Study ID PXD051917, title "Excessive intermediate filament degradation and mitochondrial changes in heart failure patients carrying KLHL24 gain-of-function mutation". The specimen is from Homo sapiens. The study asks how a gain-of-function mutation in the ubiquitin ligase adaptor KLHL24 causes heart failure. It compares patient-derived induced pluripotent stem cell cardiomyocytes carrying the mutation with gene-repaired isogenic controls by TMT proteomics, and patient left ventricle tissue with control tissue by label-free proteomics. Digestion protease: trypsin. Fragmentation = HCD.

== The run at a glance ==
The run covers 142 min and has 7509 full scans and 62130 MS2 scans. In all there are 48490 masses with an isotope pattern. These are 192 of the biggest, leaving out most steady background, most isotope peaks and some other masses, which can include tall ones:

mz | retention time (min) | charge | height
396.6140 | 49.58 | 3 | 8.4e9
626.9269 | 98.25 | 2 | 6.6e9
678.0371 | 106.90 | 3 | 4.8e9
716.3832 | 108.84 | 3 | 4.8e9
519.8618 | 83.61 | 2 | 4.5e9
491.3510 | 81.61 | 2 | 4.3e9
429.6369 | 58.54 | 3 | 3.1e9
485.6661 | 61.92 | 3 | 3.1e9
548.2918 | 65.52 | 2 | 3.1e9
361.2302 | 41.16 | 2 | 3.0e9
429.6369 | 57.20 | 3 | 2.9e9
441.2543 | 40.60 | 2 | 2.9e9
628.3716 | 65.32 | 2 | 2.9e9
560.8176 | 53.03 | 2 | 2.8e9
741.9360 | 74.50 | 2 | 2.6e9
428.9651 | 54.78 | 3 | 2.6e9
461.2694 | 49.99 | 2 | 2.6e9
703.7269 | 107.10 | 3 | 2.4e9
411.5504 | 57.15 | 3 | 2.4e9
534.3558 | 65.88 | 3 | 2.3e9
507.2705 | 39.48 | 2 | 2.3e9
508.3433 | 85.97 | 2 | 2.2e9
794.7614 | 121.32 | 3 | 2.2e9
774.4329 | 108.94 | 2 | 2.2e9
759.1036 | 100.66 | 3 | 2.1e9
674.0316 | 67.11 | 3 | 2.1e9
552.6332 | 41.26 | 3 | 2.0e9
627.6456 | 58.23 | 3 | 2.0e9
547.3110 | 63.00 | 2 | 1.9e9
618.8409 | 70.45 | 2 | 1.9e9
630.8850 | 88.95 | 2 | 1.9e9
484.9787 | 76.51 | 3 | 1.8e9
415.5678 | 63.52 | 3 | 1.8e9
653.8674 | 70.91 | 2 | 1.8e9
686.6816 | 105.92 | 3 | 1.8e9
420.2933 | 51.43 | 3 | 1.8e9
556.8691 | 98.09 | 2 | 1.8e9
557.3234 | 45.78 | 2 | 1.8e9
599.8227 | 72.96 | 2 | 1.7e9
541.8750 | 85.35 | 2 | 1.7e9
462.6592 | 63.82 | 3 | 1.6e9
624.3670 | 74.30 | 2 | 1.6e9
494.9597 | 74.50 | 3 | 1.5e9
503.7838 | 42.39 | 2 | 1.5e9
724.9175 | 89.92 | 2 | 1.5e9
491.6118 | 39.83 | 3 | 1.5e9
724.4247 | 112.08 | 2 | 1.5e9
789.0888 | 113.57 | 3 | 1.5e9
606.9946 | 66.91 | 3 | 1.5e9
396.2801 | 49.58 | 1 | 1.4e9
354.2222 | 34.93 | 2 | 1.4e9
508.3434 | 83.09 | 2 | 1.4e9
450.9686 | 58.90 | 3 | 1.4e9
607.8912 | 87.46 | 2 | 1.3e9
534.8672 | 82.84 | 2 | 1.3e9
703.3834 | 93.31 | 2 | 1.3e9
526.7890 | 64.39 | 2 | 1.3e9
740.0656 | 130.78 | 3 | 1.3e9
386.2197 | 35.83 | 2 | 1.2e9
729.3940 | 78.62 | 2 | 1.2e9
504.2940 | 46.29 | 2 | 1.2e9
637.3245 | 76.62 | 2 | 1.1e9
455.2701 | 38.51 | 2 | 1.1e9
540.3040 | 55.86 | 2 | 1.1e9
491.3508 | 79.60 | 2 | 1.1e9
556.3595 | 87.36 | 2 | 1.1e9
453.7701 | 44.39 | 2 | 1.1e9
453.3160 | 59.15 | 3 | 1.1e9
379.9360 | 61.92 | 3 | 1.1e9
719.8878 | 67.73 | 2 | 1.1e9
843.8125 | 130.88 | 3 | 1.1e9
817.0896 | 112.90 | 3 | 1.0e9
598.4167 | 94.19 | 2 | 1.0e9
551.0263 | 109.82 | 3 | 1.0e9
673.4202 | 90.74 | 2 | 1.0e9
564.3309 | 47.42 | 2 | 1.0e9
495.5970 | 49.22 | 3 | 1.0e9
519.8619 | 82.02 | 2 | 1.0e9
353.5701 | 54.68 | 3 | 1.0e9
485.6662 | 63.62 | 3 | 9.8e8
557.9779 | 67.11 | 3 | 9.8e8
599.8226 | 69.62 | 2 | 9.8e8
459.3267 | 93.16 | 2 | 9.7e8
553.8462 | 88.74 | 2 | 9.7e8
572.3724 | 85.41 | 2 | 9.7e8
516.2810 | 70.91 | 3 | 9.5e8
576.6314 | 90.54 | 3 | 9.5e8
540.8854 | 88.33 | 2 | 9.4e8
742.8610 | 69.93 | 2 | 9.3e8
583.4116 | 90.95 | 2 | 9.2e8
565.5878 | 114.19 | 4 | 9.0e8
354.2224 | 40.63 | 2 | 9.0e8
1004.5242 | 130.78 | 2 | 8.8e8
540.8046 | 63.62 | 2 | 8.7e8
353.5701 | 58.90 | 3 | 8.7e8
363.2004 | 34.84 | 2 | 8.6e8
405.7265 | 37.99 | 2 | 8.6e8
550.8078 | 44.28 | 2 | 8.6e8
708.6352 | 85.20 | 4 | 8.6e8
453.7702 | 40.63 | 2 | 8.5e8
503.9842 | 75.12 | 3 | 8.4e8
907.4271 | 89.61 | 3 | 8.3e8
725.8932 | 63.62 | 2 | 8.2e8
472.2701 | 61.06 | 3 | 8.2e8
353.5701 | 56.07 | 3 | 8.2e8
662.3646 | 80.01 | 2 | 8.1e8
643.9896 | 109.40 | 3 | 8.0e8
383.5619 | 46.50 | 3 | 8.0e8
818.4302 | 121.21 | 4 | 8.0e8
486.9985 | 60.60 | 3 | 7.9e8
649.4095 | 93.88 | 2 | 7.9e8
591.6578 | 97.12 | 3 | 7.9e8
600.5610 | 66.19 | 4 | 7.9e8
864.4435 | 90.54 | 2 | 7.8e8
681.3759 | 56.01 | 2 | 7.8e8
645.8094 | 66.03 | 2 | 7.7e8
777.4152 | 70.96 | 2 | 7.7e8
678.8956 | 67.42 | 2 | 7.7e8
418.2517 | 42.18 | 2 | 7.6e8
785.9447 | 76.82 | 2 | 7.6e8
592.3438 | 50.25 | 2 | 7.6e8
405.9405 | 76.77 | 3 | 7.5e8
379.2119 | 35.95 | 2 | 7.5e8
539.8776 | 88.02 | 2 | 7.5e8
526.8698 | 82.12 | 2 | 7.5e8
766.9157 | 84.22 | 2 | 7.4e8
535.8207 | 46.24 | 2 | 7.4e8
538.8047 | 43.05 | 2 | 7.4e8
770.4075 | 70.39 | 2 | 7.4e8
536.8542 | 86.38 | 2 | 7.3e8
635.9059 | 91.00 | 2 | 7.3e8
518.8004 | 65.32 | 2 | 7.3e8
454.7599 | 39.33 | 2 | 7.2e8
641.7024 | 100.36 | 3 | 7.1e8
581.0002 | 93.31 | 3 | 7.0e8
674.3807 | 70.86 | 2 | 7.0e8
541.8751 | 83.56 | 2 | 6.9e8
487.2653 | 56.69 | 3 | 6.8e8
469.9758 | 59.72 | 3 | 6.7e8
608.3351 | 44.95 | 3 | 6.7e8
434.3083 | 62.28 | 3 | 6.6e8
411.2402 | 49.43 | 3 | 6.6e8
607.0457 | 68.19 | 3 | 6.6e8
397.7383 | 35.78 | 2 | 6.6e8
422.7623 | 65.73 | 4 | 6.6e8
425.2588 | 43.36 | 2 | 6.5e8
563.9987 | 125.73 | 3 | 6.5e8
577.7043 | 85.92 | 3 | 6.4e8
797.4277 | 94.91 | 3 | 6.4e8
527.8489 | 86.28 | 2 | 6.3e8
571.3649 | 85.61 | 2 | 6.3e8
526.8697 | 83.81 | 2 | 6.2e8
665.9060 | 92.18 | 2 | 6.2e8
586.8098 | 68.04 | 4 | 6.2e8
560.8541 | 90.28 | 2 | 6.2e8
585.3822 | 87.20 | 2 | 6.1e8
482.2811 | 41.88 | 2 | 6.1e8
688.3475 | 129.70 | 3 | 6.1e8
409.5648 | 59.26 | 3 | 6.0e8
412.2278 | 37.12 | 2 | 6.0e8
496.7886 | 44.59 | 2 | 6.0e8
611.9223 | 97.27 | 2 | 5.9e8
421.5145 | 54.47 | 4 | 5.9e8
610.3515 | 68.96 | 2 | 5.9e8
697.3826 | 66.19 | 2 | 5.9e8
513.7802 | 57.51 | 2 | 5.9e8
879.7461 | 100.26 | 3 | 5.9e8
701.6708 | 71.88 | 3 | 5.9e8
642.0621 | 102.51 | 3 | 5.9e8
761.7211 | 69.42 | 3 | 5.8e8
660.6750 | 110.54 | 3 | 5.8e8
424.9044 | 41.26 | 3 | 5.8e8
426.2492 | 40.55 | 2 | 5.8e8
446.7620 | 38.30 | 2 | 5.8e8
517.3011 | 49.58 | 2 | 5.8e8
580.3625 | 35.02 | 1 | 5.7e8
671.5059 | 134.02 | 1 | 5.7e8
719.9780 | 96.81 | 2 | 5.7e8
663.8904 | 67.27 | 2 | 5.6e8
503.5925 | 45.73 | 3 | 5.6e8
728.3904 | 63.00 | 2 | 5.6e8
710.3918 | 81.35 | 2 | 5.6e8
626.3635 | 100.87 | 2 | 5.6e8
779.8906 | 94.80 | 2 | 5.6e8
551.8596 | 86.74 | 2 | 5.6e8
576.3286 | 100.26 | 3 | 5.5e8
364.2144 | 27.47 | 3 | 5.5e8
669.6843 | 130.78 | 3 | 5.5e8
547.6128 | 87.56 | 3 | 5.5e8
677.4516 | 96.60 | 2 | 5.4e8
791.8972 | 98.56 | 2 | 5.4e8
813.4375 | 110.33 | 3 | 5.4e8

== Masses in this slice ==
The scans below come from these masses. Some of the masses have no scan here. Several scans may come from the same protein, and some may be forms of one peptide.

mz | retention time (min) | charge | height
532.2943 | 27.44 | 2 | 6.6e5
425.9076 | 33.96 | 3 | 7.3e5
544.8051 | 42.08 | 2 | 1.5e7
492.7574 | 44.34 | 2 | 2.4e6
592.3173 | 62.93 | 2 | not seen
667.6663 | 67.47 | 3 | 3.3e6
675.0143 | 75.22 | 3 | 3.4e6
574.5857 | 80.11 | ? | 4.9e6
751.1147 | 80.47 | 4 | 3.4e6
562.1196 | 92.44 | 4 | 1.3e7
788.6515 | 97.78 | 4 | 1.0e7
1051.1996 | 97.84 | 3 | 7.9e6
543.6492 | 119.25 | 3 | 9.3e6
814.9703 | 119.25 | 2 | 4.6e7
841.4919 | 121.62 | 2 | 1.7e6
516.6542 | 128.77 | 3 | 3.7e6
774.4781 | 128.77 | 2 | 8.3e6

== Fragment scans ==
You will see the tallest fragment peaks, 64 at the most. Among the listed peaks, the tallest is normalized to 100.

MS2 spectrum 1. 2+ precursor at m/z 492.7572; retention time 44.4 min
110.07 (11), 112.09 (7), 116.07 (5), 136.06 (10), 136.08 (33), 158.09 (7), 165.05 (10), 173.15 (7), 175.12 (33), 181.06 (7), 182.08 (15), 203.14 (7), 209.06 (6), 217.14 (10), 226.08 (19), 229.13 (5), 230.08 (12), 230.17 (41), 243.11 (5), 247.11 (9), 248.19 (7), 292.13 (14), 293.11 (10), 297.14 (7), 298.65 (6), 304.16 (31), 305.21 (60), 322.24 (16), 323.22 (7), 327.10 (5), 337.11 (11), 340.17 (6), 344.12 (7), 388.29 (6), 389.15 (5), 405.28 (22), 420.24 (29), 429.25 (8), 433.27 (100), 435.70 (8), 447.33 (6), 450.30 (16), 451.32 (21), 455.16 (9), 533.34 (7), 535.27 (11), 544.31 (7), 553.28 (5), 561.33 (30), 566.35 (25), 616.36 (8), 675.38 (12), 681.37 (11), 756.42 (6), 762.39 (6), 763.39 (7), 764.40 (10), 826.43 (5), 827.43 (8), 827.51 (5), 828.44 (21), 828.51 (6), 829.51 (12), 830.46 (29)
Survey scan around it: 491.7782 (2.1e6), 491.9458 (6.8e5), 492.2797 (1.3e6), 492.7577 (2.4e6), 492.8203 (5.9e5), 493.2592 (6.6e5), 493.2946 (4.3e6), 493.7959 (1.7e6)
Proposed sequence: no reliable match

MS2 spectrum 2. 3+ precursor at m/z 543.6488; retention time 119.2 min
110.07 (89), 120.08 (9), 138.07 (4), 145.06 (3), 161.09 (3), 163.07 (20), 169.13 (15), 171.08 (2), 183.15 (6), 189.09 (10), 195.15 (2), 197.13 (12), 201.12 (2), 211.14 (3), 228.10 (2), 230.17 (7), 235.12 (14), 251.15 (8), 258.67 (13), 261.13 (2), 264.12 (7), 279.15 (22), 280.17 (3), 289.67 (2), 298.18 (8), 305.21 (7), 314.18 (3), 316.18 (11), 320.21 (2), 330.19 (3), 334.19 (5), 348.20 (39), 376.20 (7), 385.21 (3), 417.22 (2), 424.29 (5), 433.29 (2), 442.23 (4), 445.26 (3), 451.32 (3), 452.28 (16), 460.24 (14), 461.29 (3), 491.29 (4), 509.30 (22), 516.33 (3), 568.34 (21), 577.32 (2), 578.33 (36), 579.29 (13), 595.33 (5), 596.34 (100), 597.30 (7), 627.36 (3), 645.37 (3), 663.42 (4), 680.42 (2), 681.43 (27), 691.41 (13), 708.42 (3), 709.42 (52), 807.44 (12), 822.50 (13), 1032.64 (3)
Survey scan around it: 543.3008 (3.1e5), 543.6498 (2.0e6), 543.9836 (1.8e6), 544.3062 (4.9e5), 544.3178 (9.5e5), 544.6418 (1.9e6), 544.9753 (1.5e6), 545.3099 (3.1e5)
Proposed sequence: [+304.2071]-FGSLLPIHPVTSG
Est. probability: 0.99
Peak identities:
- imm(H), 110.07
- imm(F), 120.08
- y2-H2O, 145.06
- internal TS-CO, 161.09
- y2, 163.07
- internal PV-CO, 169.13
- internal TS-H2O, 171.08
- internal LP-CO, 183.15
- internal TS, 189.09
- internal PV, 197.13
- internal SL, 201.12
- internal LP, 211.14
- internal HP, 235.12
- internal IH, 251.15
- y3, 264.12
- internal PVT-H2O, 280.17
- internal PVT, 298.18
- tag ion, 305.21
- internal HPV, 334.19
- internal PIH, 348.20
- internal PVTS, 385.21
- a1, 424.29
- y5-H2O, 442.23
- internal PIHP, 445.26
- b1, 452.28
- y5, 460.24
- internal LPIH, 461.29
- b2-H2O, 491.29
- b2, 509.30
- a3, 568.34
- b3-H2O, 578.33
- y6-H2O, 579.29
- b3, 596.34
- y6, 597.30
- internal PIHPVT, 645.37
- a4, 681.43
- b4-H2O, 691.41
- b4, 709.42
- y8, 807.44
- b5, 822.50
- b7, 1032.64

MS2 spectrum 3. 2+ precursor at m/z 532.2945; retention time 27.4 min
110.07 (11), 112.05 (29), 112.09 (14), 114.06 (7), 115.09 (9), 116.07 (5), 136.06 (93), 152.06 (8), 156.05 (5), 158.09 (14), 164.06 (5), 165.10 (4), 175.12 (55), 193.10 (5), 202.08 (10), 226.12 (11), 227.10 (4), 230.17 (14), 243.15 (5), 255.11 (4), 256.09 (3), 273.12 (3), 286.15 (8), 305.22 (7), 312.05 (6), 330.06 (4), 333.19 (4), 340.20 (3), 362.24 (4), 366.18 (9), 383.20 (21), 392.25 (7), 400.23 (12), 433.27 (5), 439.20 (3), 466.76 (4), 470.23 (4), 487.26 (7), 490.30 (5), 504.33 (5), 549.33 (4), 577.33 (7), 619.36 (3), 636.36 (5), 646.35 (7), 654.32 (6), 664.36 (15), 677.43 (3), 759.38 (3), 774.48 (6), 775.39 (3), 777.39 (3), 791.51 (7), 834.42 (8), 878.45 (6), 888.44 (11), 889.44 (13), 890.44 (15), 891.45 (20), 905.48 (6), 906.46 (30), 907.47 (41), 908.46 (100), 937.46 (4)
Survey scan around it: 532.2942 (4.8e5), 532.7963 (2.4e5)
Proposed sequence: [+304.2071]-GQSSPQR
Est. probability: 0.60
Peak identities:
- imm(R-NH3), 112.09
- y1-NH3, 158.09
- y1, 175.12
- y2-NH3, 286.15
- tag ion, 305.22
- b1, 362.24
- y3-NH3, 383.20
- y3, 400.23
- y4-NH3, 470.23
- y4, 487.26
- b2, 490.30
- a3, 549.33
- b3, 577.33
- a4, 636.36
- b4-H2O, 646.35
- b4, 664.36

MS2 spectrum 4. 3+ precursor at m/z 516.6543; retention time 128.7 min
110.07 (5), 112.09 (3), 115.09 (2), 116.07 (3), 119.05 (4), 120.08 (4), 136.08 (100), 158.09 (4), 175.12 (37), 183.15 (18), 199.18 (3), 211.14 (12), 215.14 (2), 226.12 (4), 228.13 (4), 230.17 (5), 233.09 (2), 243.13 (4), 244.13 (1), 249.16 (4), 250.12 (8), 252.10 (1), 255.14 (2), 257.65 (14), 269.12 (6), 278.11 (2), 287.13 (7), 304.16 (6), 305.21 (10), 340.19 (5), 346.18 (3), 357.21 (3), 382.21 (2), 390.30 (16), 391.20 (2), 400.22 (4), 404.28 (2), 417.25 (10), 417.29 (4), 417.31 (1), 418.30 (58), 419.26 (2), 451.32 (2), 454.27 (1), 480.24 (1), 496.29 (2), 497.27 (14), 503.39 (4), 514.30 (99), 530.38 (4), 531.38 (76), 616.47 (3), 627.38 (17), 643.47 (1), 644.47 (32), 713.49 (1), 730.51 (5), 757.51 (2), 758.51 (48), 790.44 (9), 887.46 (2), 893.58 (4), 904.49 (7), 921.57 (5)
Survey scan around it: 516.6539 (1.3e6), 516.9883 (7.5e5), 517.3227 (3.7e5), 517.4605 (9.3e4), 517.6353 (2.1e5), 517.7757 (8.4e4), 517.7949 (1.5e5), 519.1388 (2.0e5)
Proposed sequence: [+304.2071]-ILLNYLPLER
Est. probability: 0.99
Peak identities:
- imm(R-NH3), 112.09
- imm(Y), 136.08
- y1-NH3, 158.09
- y1, 175.12
- internal LP-CO, 183.15
- internal LP, 211.14
- internal LE-CO, 215.14
- internal LN, 228.13
- internal LE, 243.13
- internal NY-CO, 250.12
- y4^2, 257.65
- internal NY, 278.11
- y2-NH3, 287.13
- y2, 304.16
- tag ion, 305.21
- internal PLE, 340.19
- a1, 390.30
- internal LNY, 391.20
- y3-NH3, 400.22
- y3, 417.25
- b1, 418.30
- y4-H2O, 496.29
- y4-NH3, 497.27
- a2, 503.39
- y4, 514.30
- b2, 531.38
- a3, 616.47
- y5, 627.38
- b3, 644.47
- a4, 730.51
- b4, 758.51
- y6, 790.44
- y7-NH3, 887.46
- a5, 893.58
- y7, 904.49
- b5, 921.57

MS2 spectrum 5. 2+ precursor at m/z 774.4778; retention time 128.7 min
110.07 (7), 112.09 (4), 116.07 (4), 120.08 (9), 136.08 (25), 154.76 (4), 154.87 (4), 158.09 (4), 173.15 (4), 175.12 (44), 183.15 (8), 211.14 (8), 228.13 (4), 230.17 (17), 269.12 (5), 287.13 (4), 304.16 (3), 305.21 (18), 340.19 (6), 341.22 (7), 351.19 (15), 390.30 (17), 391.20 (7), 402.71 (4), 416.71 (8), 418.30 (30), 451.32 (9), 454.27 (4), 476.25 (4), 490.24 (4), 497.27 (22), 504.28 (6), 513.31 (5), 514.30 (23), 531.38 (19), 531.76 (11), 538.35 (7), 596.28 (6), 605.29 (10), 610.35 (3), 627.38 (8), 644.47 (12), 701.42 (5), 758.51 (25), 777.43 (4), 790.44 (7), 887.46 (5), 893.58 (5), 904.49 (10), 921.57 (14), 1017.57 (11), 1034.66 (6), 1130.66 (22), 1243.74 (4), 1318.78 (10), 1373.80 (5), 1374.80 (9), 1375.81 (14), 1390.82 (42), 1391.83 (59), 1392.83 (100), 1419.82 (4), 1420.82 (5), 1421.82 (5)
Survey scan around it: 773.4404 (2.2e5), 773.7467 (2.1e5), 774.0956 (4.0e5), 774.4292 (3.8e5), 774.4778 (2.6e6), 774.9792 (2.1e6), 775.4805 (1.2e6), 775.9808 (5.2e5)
The same neutral mass as scan 4, at another charge and at about the same time. Shared peaks include that scan's b4, b5, y1, y2, y4, y5, y6 and y7.
Proposed sequence: [+304.2071]-ILLNYLPLER
Est. probability: 0.99
Peak identities:
- imm(R-NH3), 112.09
- imm(Y), 136.08
- y1-NH3, 158.09
- y1, 175.12
- y2-NH3, 287.13
- y2, 304.16
- tag ion, 305.21
- internal PLE, 340.19
- internal LLN, 341.22
- a1, 390.30
- internal LNY, 391.20
- b1, 418.30
- y4-NH3, 497.27
- internal LLNY, 504.28
- y4, 514.30
- b2, 531.38
- y5-NH3, 610.35
- y5, 627.38
- b3, 644.47
- b4, 758.51
- y6, 790.44
- y7-NH3, 887.46
- a5, 893.58
- y7, 904.49
- b5, 921.57
- y8, 1017.57
- b6, 1034.66
- y9, 1130.66

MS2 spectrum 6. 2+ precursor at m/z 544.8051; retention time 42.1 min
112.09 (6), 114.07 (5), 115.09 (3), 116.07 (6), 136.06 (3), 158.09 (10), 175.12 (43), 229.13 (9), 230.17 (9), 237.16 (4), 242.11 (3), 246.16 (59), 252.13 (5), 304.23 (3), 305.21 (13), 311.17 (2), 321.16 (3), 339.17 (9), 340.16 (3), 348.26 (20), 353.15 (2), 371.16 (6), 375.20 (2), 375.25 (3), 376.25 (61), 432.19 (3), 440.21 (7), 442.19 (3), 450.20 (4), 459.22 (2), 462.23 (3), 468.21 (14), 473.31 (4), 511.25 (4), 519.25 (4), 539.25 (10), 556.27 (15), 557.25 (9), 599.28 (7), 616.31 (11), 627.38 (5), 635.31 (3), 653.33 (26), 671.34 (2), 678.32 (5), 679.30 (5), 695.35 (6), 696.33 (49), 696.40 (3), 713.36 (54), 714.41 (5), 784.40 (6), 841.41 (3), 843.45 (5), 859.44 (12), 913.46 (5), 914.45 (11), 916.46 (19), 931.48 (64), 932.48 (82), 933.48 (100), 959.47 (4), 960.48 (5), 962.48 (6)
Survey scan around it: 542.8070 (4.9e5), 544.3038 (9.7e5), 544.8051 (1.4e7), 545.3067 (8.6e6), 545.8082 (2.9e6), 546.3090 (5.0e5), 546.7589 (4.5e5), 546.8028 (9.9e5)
Proposed sequence: [+304.2071]-APPGSEAR
Est. probability: 0.99
Peak identities:
- imm(R-NH3), 112.09
- y1-NH3, 158.09
- y1, 175.12
- y2-NH3, 229.13
- internal PGS, 242.11
- y2, 246.16
- internal PPG, 252.13
- tag ion, 305.21
- internal PPGS, 339.17
- a1, 348.26
- internal PGSE, 371.16
- y3, 375.20
- b1, 376.25
- internal PGSEA, 442.19
- y4, 462.23
- internal PPGSE, 468.21
- b2, 473.31
- y5, 519.25
- internal PPGSEA, 539.25
- y6-NH3, 599.28
- y6, 616.31
- b4, 627.38
- y7-H2O, 695.35
- y7-NH3, 696.33
- b5-H2O, 696.40
- y7, 713.36
- b5, 714.41
- b6, 843.45

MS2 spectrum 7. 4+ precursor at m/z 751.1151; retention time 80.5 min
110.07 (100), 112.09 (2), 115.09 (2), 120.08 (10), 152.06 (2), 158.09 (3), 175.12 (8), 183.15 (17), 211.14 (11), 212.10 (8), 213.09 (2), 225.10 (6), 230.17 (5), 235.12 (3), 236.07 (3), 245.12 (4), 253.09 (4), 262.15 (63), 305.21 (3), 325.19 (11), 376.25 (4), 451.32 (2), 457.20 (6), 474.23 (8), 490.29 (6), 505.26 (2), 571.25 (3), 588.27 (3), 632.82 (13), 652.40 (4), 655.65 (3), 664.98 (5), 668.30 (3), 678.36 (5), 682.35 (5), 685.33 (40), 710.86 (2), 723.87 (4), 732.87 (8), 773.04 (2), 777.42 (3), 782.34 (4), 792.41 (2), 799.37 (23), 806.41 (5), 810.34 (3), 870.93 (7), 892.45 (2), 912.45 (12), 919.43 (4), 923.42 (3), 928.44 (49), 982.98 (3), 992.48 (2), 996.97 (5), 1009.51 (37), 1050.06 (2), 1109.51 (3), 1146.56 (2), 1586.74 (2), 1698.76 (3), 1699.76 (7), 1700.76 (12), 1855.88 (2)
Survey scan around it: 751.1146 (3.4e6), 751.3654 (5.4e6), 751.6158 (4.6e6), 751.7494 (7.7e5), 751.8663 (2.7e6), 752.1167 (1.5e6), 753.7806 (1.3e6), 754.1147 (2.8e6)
Proposed sequence: [+304.2071]-ANMGVSREDVTFEDHPLNPNPDSR
Est. probability: 0.99
Peak identities:
- imm(H), 110.07
- imm(R-NH3), 112.09
- imm(F), 120.08
- y1-NH3, 158.09
- y1, 175.12
- internal PL-CO, 183.15
- internal PL, 211.14
- internal NP, 212.10
- internal PD, 213.09
- internal DH-CO, 225.10
- internal HP, 235.12
- y2-NH3, 245.12
- internal DH, 253.09
- y2, 262.15
- tag ion, 305.21
- internal PLN, 325.19
- b1, 376.25
- y4-NH3, 457.20
- y4, 474.23
- b2, 490.29
- y9^2, 505.26
- y5-NH3, 571.25
- y5, 588.27
- b9^2, 632.82
- b15^3, 664.98
- y6-NH3, 668.30
- b4, 678.36
- b10^2, 682.35
- y6, 685.33
- b11-H2O^2, 723.87
- b11^2, 732.87
- b18^3, 773.04
- b5, 777.42
- y7-NH3, 782.34
- y7, 799.37
- b12^2, 806.41
- b13^2, 870.93
- y8, 912.45
- b14-H2O^2, 919.43
- b14^2, 928.44
- y9-NH3, 992.48
- b15^2, 996.97
- y9, 1009.51
- y10, 1146.56
- b14, 1855.88

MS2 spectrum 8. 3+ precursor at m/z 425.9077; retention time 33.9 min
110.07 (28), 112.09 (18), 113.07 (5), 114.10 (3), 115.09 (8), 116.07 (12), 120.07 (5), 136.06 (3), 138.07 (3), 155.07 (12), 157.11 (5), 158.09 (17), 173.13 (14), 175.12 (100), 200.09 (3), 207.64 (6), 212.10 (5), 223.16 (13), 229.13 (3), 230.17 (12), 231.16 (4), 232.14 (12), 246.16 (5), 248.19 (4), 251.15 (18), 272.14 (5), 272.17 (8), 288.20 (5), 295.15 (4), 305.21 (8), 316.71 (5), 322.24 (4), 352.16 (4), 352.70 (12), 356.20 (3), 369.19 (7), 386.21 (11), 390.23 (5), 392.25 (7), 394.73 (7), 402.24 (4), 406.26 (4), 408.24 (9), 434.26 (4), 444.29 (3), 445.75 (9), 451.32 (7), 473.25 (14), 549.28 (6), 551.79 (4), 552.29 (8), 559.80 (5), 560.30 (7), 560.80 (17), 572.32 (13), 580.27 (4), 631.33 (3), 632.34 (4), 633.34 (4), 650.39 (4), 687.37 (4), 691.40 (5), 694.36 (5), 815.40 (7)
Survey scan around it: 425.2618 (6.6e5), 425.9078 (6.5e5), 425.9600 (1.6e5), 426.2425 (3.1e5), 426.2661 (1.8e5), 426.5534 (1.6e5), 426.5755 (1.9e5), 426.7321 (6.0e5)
Proposed sequence: [+304.2071]-RQDVSPNR
Est. probability: 0.99
Peak identities:
- imm(R-NH3), 112.09
- y1-H2O, 157.11
- y1-NH3, 158.09
- y1, 175.12
- b1^2, 231.16
- y2-NH3, 272.14
- tag ion, 305.21
- b3^2, 352.70
- y3-NH3, 369.19
- y3, 386.21
- b4^2, 402.24
- b5^2, 445.75
- y4, 473.25
- y5, 572.32
- b3-NH3, 687.37
- y7, 815.40

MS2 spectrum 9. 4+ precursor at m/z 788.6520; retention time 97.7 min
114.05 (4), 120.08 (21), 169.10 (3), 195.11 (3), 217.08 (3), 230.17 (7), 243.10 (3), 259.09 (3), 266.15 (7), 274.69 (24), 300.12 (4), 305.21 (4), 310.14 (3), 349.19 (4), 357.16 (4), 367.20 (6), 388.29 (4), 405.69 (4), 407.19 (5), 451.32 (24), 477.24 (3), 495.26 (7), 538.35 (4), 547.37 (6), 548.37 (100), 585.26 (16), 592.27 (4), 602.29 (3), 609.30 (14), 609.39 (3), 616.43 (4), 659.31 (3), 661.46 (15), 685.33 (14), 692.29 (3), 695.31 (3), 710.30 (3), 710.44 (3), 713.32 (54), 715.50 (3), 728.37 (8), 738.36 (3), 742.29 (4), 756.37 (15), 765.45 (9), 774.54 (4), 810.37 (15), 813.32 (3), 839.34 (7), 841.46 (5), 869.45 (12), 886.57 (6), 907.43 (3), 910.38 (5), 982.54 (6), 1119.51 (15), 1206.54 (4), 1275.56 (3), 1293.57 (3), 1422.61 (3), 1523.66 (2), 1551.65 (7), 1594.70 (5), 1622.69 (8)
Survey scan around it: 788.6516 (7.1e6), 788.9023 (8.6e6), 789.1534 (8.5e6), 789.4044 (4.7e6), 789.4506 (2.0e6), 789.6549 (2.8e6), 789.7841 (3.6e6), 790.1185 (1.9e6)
Proposed sequence: [+42.0106]-AEGERQPPPDSSEEAPPATQNFIIPK[+304.2071]
Est. probability: 0.99
Peak identities:
- b1, 114.05
- imm(F), 120.08
- internal AP, 169.10
- internal PP, 195.11
- internal SE, 217.08
- b2, 243.10
- internal EE, 259.09
- internal APP, 266.15
- y2^2, 274.69
- b3, 300.12
- tag ion, 305.21
- internal PPD, 310.14
- b6^2, 357.16
- internal PPAT, 367.20
- b7^2, 405.69
- internal PPPD, 407.19
- y1, 451.32
- internal PPATQ, 495.26
- y2, 548.37
- b5, 585.26
- internal PPATQN, 609.30
- internal PATQNF, 659.31
- y3, 661.46
- a6, 685.33
- b6-H2O, 695.31
- b6, 713.32
- y11^2, 765.45
- y4, 774.54
- b7, 810.37
- b8, 907.43
- b10, 1119.51
- b11, 1206.54
- b12-H2O, 1275.56
- b12, 1293.57
- b13, 1422.61
- a14, 1523.66
- b14, 1551.65
- a15, 1594.70
- b15, 1622.69
Probably co-isolated: [+304.2071]-VIVVGNPANTNC[+57.0215]LTASK[+304.2071], charge 3, m/z 789.45; its peaks: y2 538.35, y3 609.39, b3 616.43, y4 710.44, b4 715.50, b6 886.57

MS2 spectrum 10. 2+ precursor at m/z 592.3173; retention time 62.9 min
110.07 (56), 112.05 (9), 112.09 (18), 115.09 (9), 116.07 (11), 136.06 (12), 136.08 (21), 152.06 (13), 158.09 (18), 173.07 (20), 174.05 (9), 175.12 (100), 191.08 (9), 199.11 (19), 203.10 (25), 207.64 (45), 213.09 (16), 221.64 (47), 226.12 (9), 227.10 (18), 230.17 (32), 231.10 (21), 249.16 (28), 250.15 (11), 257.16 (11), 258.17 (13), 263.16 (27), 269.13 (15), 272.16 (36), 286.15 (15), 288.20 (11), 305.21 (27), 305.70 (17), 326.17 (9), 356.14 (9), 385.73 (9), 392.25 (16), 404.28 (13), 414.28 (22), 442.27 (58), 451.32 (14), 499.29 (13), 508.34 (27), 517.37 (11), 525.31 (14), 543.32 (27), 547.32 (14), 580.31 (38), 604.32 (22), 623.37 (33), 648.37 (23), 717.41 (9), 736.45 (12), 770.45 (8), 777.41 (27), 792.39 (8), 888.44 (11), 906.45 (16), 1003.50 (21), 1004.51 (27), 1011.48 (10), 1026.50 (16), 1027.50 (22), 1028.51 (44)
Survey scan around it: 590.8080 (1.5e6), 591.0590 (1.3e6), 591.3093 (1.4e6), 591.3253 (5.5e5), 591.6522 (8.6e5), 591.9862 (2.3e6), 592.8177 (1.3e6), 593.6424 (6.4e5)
Proposed sequence: [+304.2071]-SPDLYER
Est. probability: 0.80
Peak identities:
- imm(R-NH3), 112.09
- imm(Y), 136.08
- y1-NH3, 158.09
- y1, 175.12
- y2-H2O, 286.15
- tag ion, 305.21
- b1, 392.25
- y4, 580.31
- b3, 604.32
- b4, 717.41
- y6, 792.39
Probably co-isolated: [+304.2071]-HTLNPEETSSVVR, charge 3, m/z 591.65; its peaks: b2 543.32, y5 547.32, y6 648.37, b4 770.45, y7 777.41, y8 906.45, y9 1003.50

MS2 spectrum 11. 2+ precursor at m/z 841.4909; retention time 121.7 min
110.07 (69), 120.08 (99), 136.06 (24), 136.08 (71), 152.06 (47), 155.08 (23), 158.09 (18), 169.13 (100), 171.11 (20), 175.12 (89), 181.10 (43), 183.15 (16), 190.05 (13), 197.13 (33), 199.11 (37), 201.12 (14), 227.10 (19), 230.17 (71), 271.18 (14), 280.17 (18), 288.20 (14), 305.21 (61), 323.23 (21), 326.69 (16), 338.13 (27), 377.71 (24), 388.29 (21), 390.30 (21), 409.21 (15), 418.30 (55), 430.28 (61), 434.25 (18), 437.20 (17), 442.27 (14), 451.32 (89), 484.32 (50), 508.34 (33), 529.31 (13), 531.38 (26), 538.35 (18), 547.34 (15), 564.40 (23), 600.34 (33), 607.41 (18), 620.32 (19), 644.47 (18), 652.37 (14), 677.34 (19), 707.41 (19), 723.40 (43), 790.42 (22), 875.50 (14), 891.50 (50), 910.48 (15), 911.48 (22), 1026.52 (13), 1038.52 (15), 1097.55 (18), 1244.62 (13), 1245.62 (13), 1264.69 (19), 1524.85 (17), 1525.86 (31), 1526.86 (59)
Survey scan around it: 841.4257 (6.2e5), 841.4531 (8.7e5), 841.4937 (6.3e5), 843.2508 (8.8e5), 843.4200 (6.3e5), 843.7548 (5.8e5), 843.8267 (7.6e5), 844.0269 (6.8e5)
Proposed sequence: [+304.2071]-LLLFSSATDAAIR
Est. probability: 0.65
Peak identities:
- imm(F), 120.08
- y1-NH3, 158.09
- y1, 175.12
- y2-NH3, 271.18
- y2, 288.20
- tag ion, 305.21
- a1, 390.30
- b1, 418.30
- y4, 430.28
- b2, 531.38
- b3, 644.47
- y10, 1038.52
- y12, 1264.69

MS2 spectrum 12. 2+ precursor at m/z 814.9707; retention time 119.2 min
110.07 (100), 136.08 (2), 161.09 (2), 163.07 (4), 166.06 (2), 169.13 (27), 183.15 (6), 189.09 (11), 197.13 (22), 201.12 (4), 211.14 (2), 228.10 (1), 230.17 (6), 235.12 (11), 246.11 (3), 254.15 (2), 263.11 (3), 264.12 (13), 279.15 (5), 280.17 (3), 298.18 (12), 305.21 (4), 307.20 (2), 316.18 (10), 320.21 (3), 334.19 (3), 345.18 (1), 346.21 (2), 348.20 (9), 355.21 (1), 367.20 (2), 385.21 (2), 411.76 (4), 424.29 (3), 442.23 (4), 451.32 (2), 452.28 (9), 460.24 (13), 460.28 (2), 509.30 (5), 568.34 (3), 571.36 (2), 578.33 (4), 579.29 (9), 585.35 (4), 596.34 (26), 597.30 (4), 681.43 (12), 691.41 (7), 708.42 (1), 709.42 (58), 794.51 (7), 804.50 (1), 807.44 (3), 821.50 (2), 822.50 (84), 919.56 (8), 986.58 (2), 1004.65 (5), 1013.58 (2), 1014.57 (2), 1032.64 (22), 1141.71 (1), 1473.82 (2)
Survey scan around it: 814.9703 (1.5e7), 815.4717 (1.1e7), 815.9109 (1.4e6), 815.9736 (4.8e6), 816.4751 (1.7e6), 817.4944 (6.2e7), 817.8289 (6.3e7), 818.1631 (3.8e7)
Same neutral mass as scan 2, at another charge and at about the same time. Recurring here: that scan's b4, b5, b7, y2, y3, y5, y6 and y8.
Proposed sequence: [+304.2071]-FGSLLPIHPVTSG
Est. probability: 0.99
Peak identities:
- imm(H), 110.07
- internal TS-CO, 161.09
- y2, 163.07
- internal PV-CO, 169.13
- internal LP-CO, 183.15
- internal TS, 189.09
- internal PV, 197.13
- internal SL, 201.12
- internal LP, 211.14
- internal HP, 235.12
- y3-H2O, 246.11
- y3, 264.12
- internal PVT-H2O, 280.17
- internal PVT, 298.18
- tag ion, 305.21
- internal HPV, 334.19
- y4-H2O, 345.18
- internal PIH, 348.20
- internal PVTS, 385.21
- a1, 424.29
- y5-H2O, 442.23
- b1, 452.28
- y5, 460.24
- b2, 509.30
- a3, 568.34
- b3-H2O, 578.33
- y6-H2O, 579.29
- b8^2, 585.35
- b3, 596.34
- y6, 597.30
- a4, 681.43
- b4-H2O, 691.41
- b4, 709.42
- a5, 794.51
- b5-H2O, 804.50
- y8, 807.44
- b5, 822.50
- b6, 919.56
- a7, 1004.65
- b7, 1032.64

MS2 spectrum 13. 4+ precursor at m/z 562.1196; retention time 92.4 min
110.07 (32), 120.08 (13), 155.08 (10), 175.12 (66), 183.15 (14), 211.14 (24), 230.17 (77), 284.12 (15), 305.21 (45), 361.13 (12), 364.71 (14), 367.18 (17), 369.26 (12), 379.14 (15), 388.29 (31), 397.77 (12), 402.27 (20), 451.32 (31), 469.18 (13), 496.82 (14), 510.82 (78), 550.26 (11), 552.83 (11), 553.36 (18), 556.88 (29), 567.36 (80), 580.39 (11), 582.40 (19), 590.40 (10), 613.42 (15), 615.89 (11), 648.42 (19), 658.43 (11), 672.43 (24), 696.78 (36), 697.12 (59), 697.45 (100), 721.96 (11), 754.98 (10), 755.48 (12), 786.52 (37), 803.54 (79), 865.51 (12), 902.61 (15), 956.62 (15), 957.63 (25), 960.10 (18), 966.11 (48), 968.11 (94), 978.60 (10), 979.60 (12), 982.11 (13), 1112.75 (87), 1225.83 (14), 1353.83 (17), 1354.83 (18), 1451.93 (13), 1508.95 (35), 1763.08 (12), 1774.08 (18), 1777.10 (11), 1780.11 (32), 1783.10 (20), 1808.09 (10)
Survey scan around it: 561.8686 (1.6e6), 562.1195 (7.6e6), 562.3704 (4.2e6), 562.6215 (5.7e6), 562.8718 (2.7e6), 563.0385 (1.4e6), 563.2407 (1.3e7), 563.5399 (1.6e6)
Proposed sequence: [+304.2071]-K[+304.2071]GPELPLVPVK[+304.2071]R
Est. probability: 0.99
Peak identities:
- y1, 175.12
- internal GPE, 284.12
- tag ion, 305.21
- b1^2, 369.26
- b2^2, 397.77
- y4^2, 402.27
- b4^2, 510.82
- y7^2, 556.88
- b5^2, 567.36
- y2-NH3, 590.40
- y8^2, 613.42
- b6^2, 615.89
- b7^2, 672.43
- b8^2, 721.96
- y11^2, 754.98
- y11^2 M+1, 755.48
- y4-NH3, 786.52
- y4, 803.54
- y5, 902.61
- y7, 1112.75
- y8, 1225.83
- y10, 1451.93
- y11, 1508.95

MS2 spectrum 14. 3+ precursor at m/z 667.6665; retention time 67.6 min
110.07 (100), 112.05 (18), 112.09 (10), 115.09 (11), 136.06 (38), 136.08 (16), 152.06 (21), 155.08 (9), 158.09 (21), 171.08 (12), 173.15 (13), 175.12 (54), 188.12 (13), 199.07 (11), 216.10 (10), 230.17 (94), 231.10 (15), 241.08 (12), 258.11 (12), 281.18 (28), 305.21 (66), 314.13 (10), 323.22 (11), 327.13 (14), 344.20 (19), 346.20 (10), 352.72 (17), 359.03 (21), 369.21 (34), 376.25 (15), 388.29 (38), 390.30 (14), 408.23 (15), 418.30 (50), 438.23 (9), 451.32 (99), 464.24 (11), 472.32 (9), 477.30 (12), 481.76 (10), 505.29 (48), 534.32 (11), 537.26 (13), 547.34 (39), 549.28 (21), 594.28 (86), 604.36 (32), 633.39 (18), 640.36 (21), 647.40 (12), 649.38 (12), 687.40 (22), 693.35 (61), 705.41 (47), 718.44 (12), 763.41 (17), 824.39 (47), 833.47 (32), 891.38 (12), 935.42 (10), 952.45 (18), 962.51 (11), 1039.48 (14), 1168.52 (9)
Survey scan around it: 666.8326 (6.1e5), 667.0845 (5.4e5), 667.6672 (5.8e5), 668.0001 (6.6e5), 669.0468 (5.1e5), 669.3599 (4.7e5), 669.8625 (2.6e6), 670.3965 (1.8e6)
Proposed sequence: [+304.2071]-IEGTQESQMVGSSSTR
Est. probability: 0.99
Peak identities:
- imm(R-NH3), 112.09
- y1-NH3, 158.09
- y1, 175.12
- tag ion, 305.21
- a1, 390.30
- b1, 418.30
- y5, 537.26
- b2, 547.34
- y6, 594.28
- b3, 604.36
- b4-H2O, 687.40
- y7, 693.35
- b4, 705.41
- y8, 824.39
- b5, 833.47
- y9-NH3, 935.42
- y9, 952.45
- b6, 962.51
- y10, 1039.48
- y11, 1168.52

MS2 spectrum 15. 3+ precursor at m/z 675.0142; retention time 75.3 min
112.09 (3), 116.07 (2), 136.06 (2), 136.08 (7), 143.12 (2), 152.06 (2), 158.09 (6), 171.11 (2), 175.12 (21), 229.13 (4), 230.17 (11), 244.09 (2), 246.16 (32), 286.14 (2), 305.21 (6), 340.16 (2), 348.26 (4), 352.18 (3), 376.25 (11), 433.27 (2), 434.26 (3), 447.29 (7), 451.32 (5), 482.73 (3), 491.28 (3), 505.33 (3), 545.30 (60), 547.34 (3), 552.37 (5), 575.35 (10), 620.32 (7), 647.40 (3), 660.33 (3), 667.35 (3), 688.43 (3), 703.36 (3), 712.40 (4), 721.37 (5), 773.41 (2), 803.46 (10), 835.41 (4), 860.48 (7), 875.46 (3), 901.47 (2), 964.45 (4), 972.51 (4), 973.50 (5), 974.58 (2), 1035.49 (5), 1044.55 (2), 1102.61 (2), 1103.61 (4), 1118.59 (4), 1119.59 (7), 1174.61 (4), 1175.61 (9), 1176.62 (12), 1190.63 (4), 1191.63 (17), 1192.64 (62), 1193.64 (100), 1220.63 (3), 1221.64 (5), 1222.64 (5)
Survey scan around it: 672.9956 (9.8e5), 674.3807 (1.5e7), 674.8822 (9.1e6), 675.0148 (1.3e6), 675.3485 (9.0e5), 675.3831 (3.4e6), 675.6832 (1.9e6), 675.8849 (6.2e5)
Proposed sequence: [+304.2071]-DAETNEAIYC[+57.0215]TK[+304.2071]
Est. probability: 0.90
Peak identities:
- imm(Y), 136.08
- tag ion, 305.21
- y1, 451.32
- b2, 491.28
- y2, 552.37
- b3, 620.32
- b4-H2O, 703.36
- y3, 712.40
- b4, 721.37
- b5, 835.41
- y4, 875.46
- b6, 964.45
- b7, 1035.49
Probably co-isolated: [+304.2071]-AAQLDGLEAR, charge 2, m/z 674.38; its peaks: y1 175.12, y2 246.16, b2 447.29, y5 545.30, b3 575.35, y6 660.33, b4 688.43, y7 773.41, b5 803.46, b6 860.48, y8 901.47, y9 972.51, b8 1102.61

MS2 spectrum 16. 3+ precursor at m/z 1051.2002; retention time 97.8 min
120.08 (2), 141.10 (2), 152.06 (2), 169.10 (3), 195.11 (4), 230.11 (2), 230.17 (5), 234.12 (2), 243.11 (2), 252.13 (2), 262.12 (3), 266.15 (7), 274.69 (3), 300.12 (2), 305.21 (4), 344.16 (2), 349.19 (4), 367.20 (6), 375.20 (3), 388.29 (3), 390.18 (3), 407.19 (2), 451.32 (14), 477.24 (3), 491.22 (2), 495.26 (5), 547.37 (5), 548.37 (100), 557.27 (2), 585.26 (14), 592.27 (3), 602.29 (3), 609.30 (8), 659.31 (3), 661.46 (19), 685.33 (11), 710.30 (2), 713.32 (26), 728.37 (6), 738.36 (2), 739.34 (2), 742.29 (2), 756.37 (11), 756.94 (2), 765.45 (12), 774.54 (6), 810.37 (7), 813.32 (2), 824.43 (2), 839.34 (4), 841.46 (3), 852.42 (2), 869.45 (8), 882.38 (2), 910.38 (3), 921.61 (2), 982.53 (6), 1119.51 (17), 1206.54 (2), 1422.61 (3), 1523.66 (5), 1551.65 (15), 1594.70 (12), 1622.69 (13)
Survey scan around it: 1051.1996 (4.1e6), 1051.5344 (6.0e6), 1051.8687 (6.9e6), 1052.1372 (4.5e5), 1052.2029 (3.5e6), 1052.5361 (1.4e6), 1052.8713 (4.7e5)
Same neutral mass as scan 9, at another charge and at about the same time. Shared peaks include that scan's b14, b15, y1, y2, y2^2, y3, y4 and y11^2.
Proposed sequence: [+42.0106]-AEGERQPPPDSSEEAPPATQNFIIPK[+304.2071]
Est. probability: 0.99
Peak identities:
- imm(F), 120.08
- internal AP-CO, 141.10
- internal AP, 169.10
- internal PP, 195.11
- internal TQ, 230.11
- internal NF-CO, 234.12
- internal QN, 243.11
- internal NF, 262.12
- internal APP, 266.15
- y2^2, 274.69
- b3, 300.12
- tag ion, 305.21
- internal TQN, 344.16
- internal PPAT, 367.20
- internal NFI, 375.20
- internal QNF, 390.18
- internal PPPD, 407.19
- y1, 451.32
- internal TQNF, 491.22
- internal PPATQ, 495.26
- y2, 548.37
- a5, 557.27
- b5, 585.26
- internal PPATQN, 609.30
- internal PATQNF, 659.31
- y3, 661.46
- a6, 685.33
- b6, 713.32
- y11-NH3^2, 756.94
- y11^2, 765.45
- y4, 774.54
- b7, 810.37
- y5, 921.61
- b10, 1119.51
- b11, 1206.54
- b13, 1422.61
- a14, 1523.66
- b14, 1551.65
- a15, 1594.70
- b15, 1622.69

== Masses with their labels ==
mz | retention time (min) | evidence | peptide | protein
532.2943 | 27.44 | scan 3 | [+304.2071]-GQSSPQR (uncertain) | PEAK1, if the peptide is right
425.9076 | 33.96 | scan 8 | [+304.2071]-RQDVSPNR | RALGAPA1
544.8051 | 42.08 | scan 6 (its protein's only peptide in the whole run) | [+304.2071]-APPGSEAR | ICMT (rests on one peptide)
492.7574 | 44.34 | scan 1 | unknown | -
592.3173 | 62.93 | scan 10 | [+304.2071]-SPDLYER (uncertain) | PEAK1, if the peptide is right
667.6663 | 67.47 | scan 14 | [+304.2071]-IEGTQESQMVGSSSTR | PEAK1
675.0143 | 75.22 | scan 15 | [+304.2071]-DAETNEAIYC[+57.0215]TK[+304.2071] | RALGAPA1
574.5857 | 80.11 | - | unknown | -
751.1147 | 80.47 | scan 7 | [+304.2071]-ANMGVSREDVTFEDHPLNPNPDSR | TBC1D13
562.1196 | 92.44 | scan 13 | [+304.2071]-K[+304.2071]GPELPLVPVK[+304.2071]R | SNRNP40
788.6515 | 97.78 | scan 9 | [+42.0106]-AEGERQPPPDSSEEAPPATQNFIIPK[+304.2071] | PTPA
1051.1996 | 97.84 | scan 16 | [+42.0106]-AEGERQPPPDSSEEAPPATQNFIIPK[+304.2071] | PTPA
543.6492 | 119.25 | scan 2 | [+304.2071]-FGSLLPIHPVTSG | PTPA
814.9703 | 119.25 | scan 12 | [+304.2071]-FGSLLPIHPVTSG | PTPA
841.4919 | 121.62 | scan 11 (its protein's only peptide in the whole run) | [+304.2071]-LLLFSSATDAAIR (uncertain) | TBL3, if the peptide is right (rests on one peptide)
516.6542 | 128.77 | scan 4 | [+304.2071]-ILLNYLPLER | TBC1D13
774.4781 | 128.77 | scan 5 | [+304.2071]-ILLNYLPLER | TBC1D13

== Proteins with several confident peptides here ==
- Scans 2, 9, 12 and 16: 2 peptides of Serine/threonine-protein phosphatase 2A activator (PTPA, Q15257). These scans cover residues 2-27 and 346-358 of its 358 residues.
- Scans 4, 5 and 7: 2 peptides of TBC1 domain family member 13 (TBC1D13, Q9NVG8). These scans cover residues 47-56 and 86-109 of its 400 residues.
- Scans 8 and 15: 2 peptides of Ral GTPase-activating protein subunit alpha-1 (RALGAPA1, Q6GYQ0). These scans cover residues 284-295 and 1159-1166 of its 2036 residues.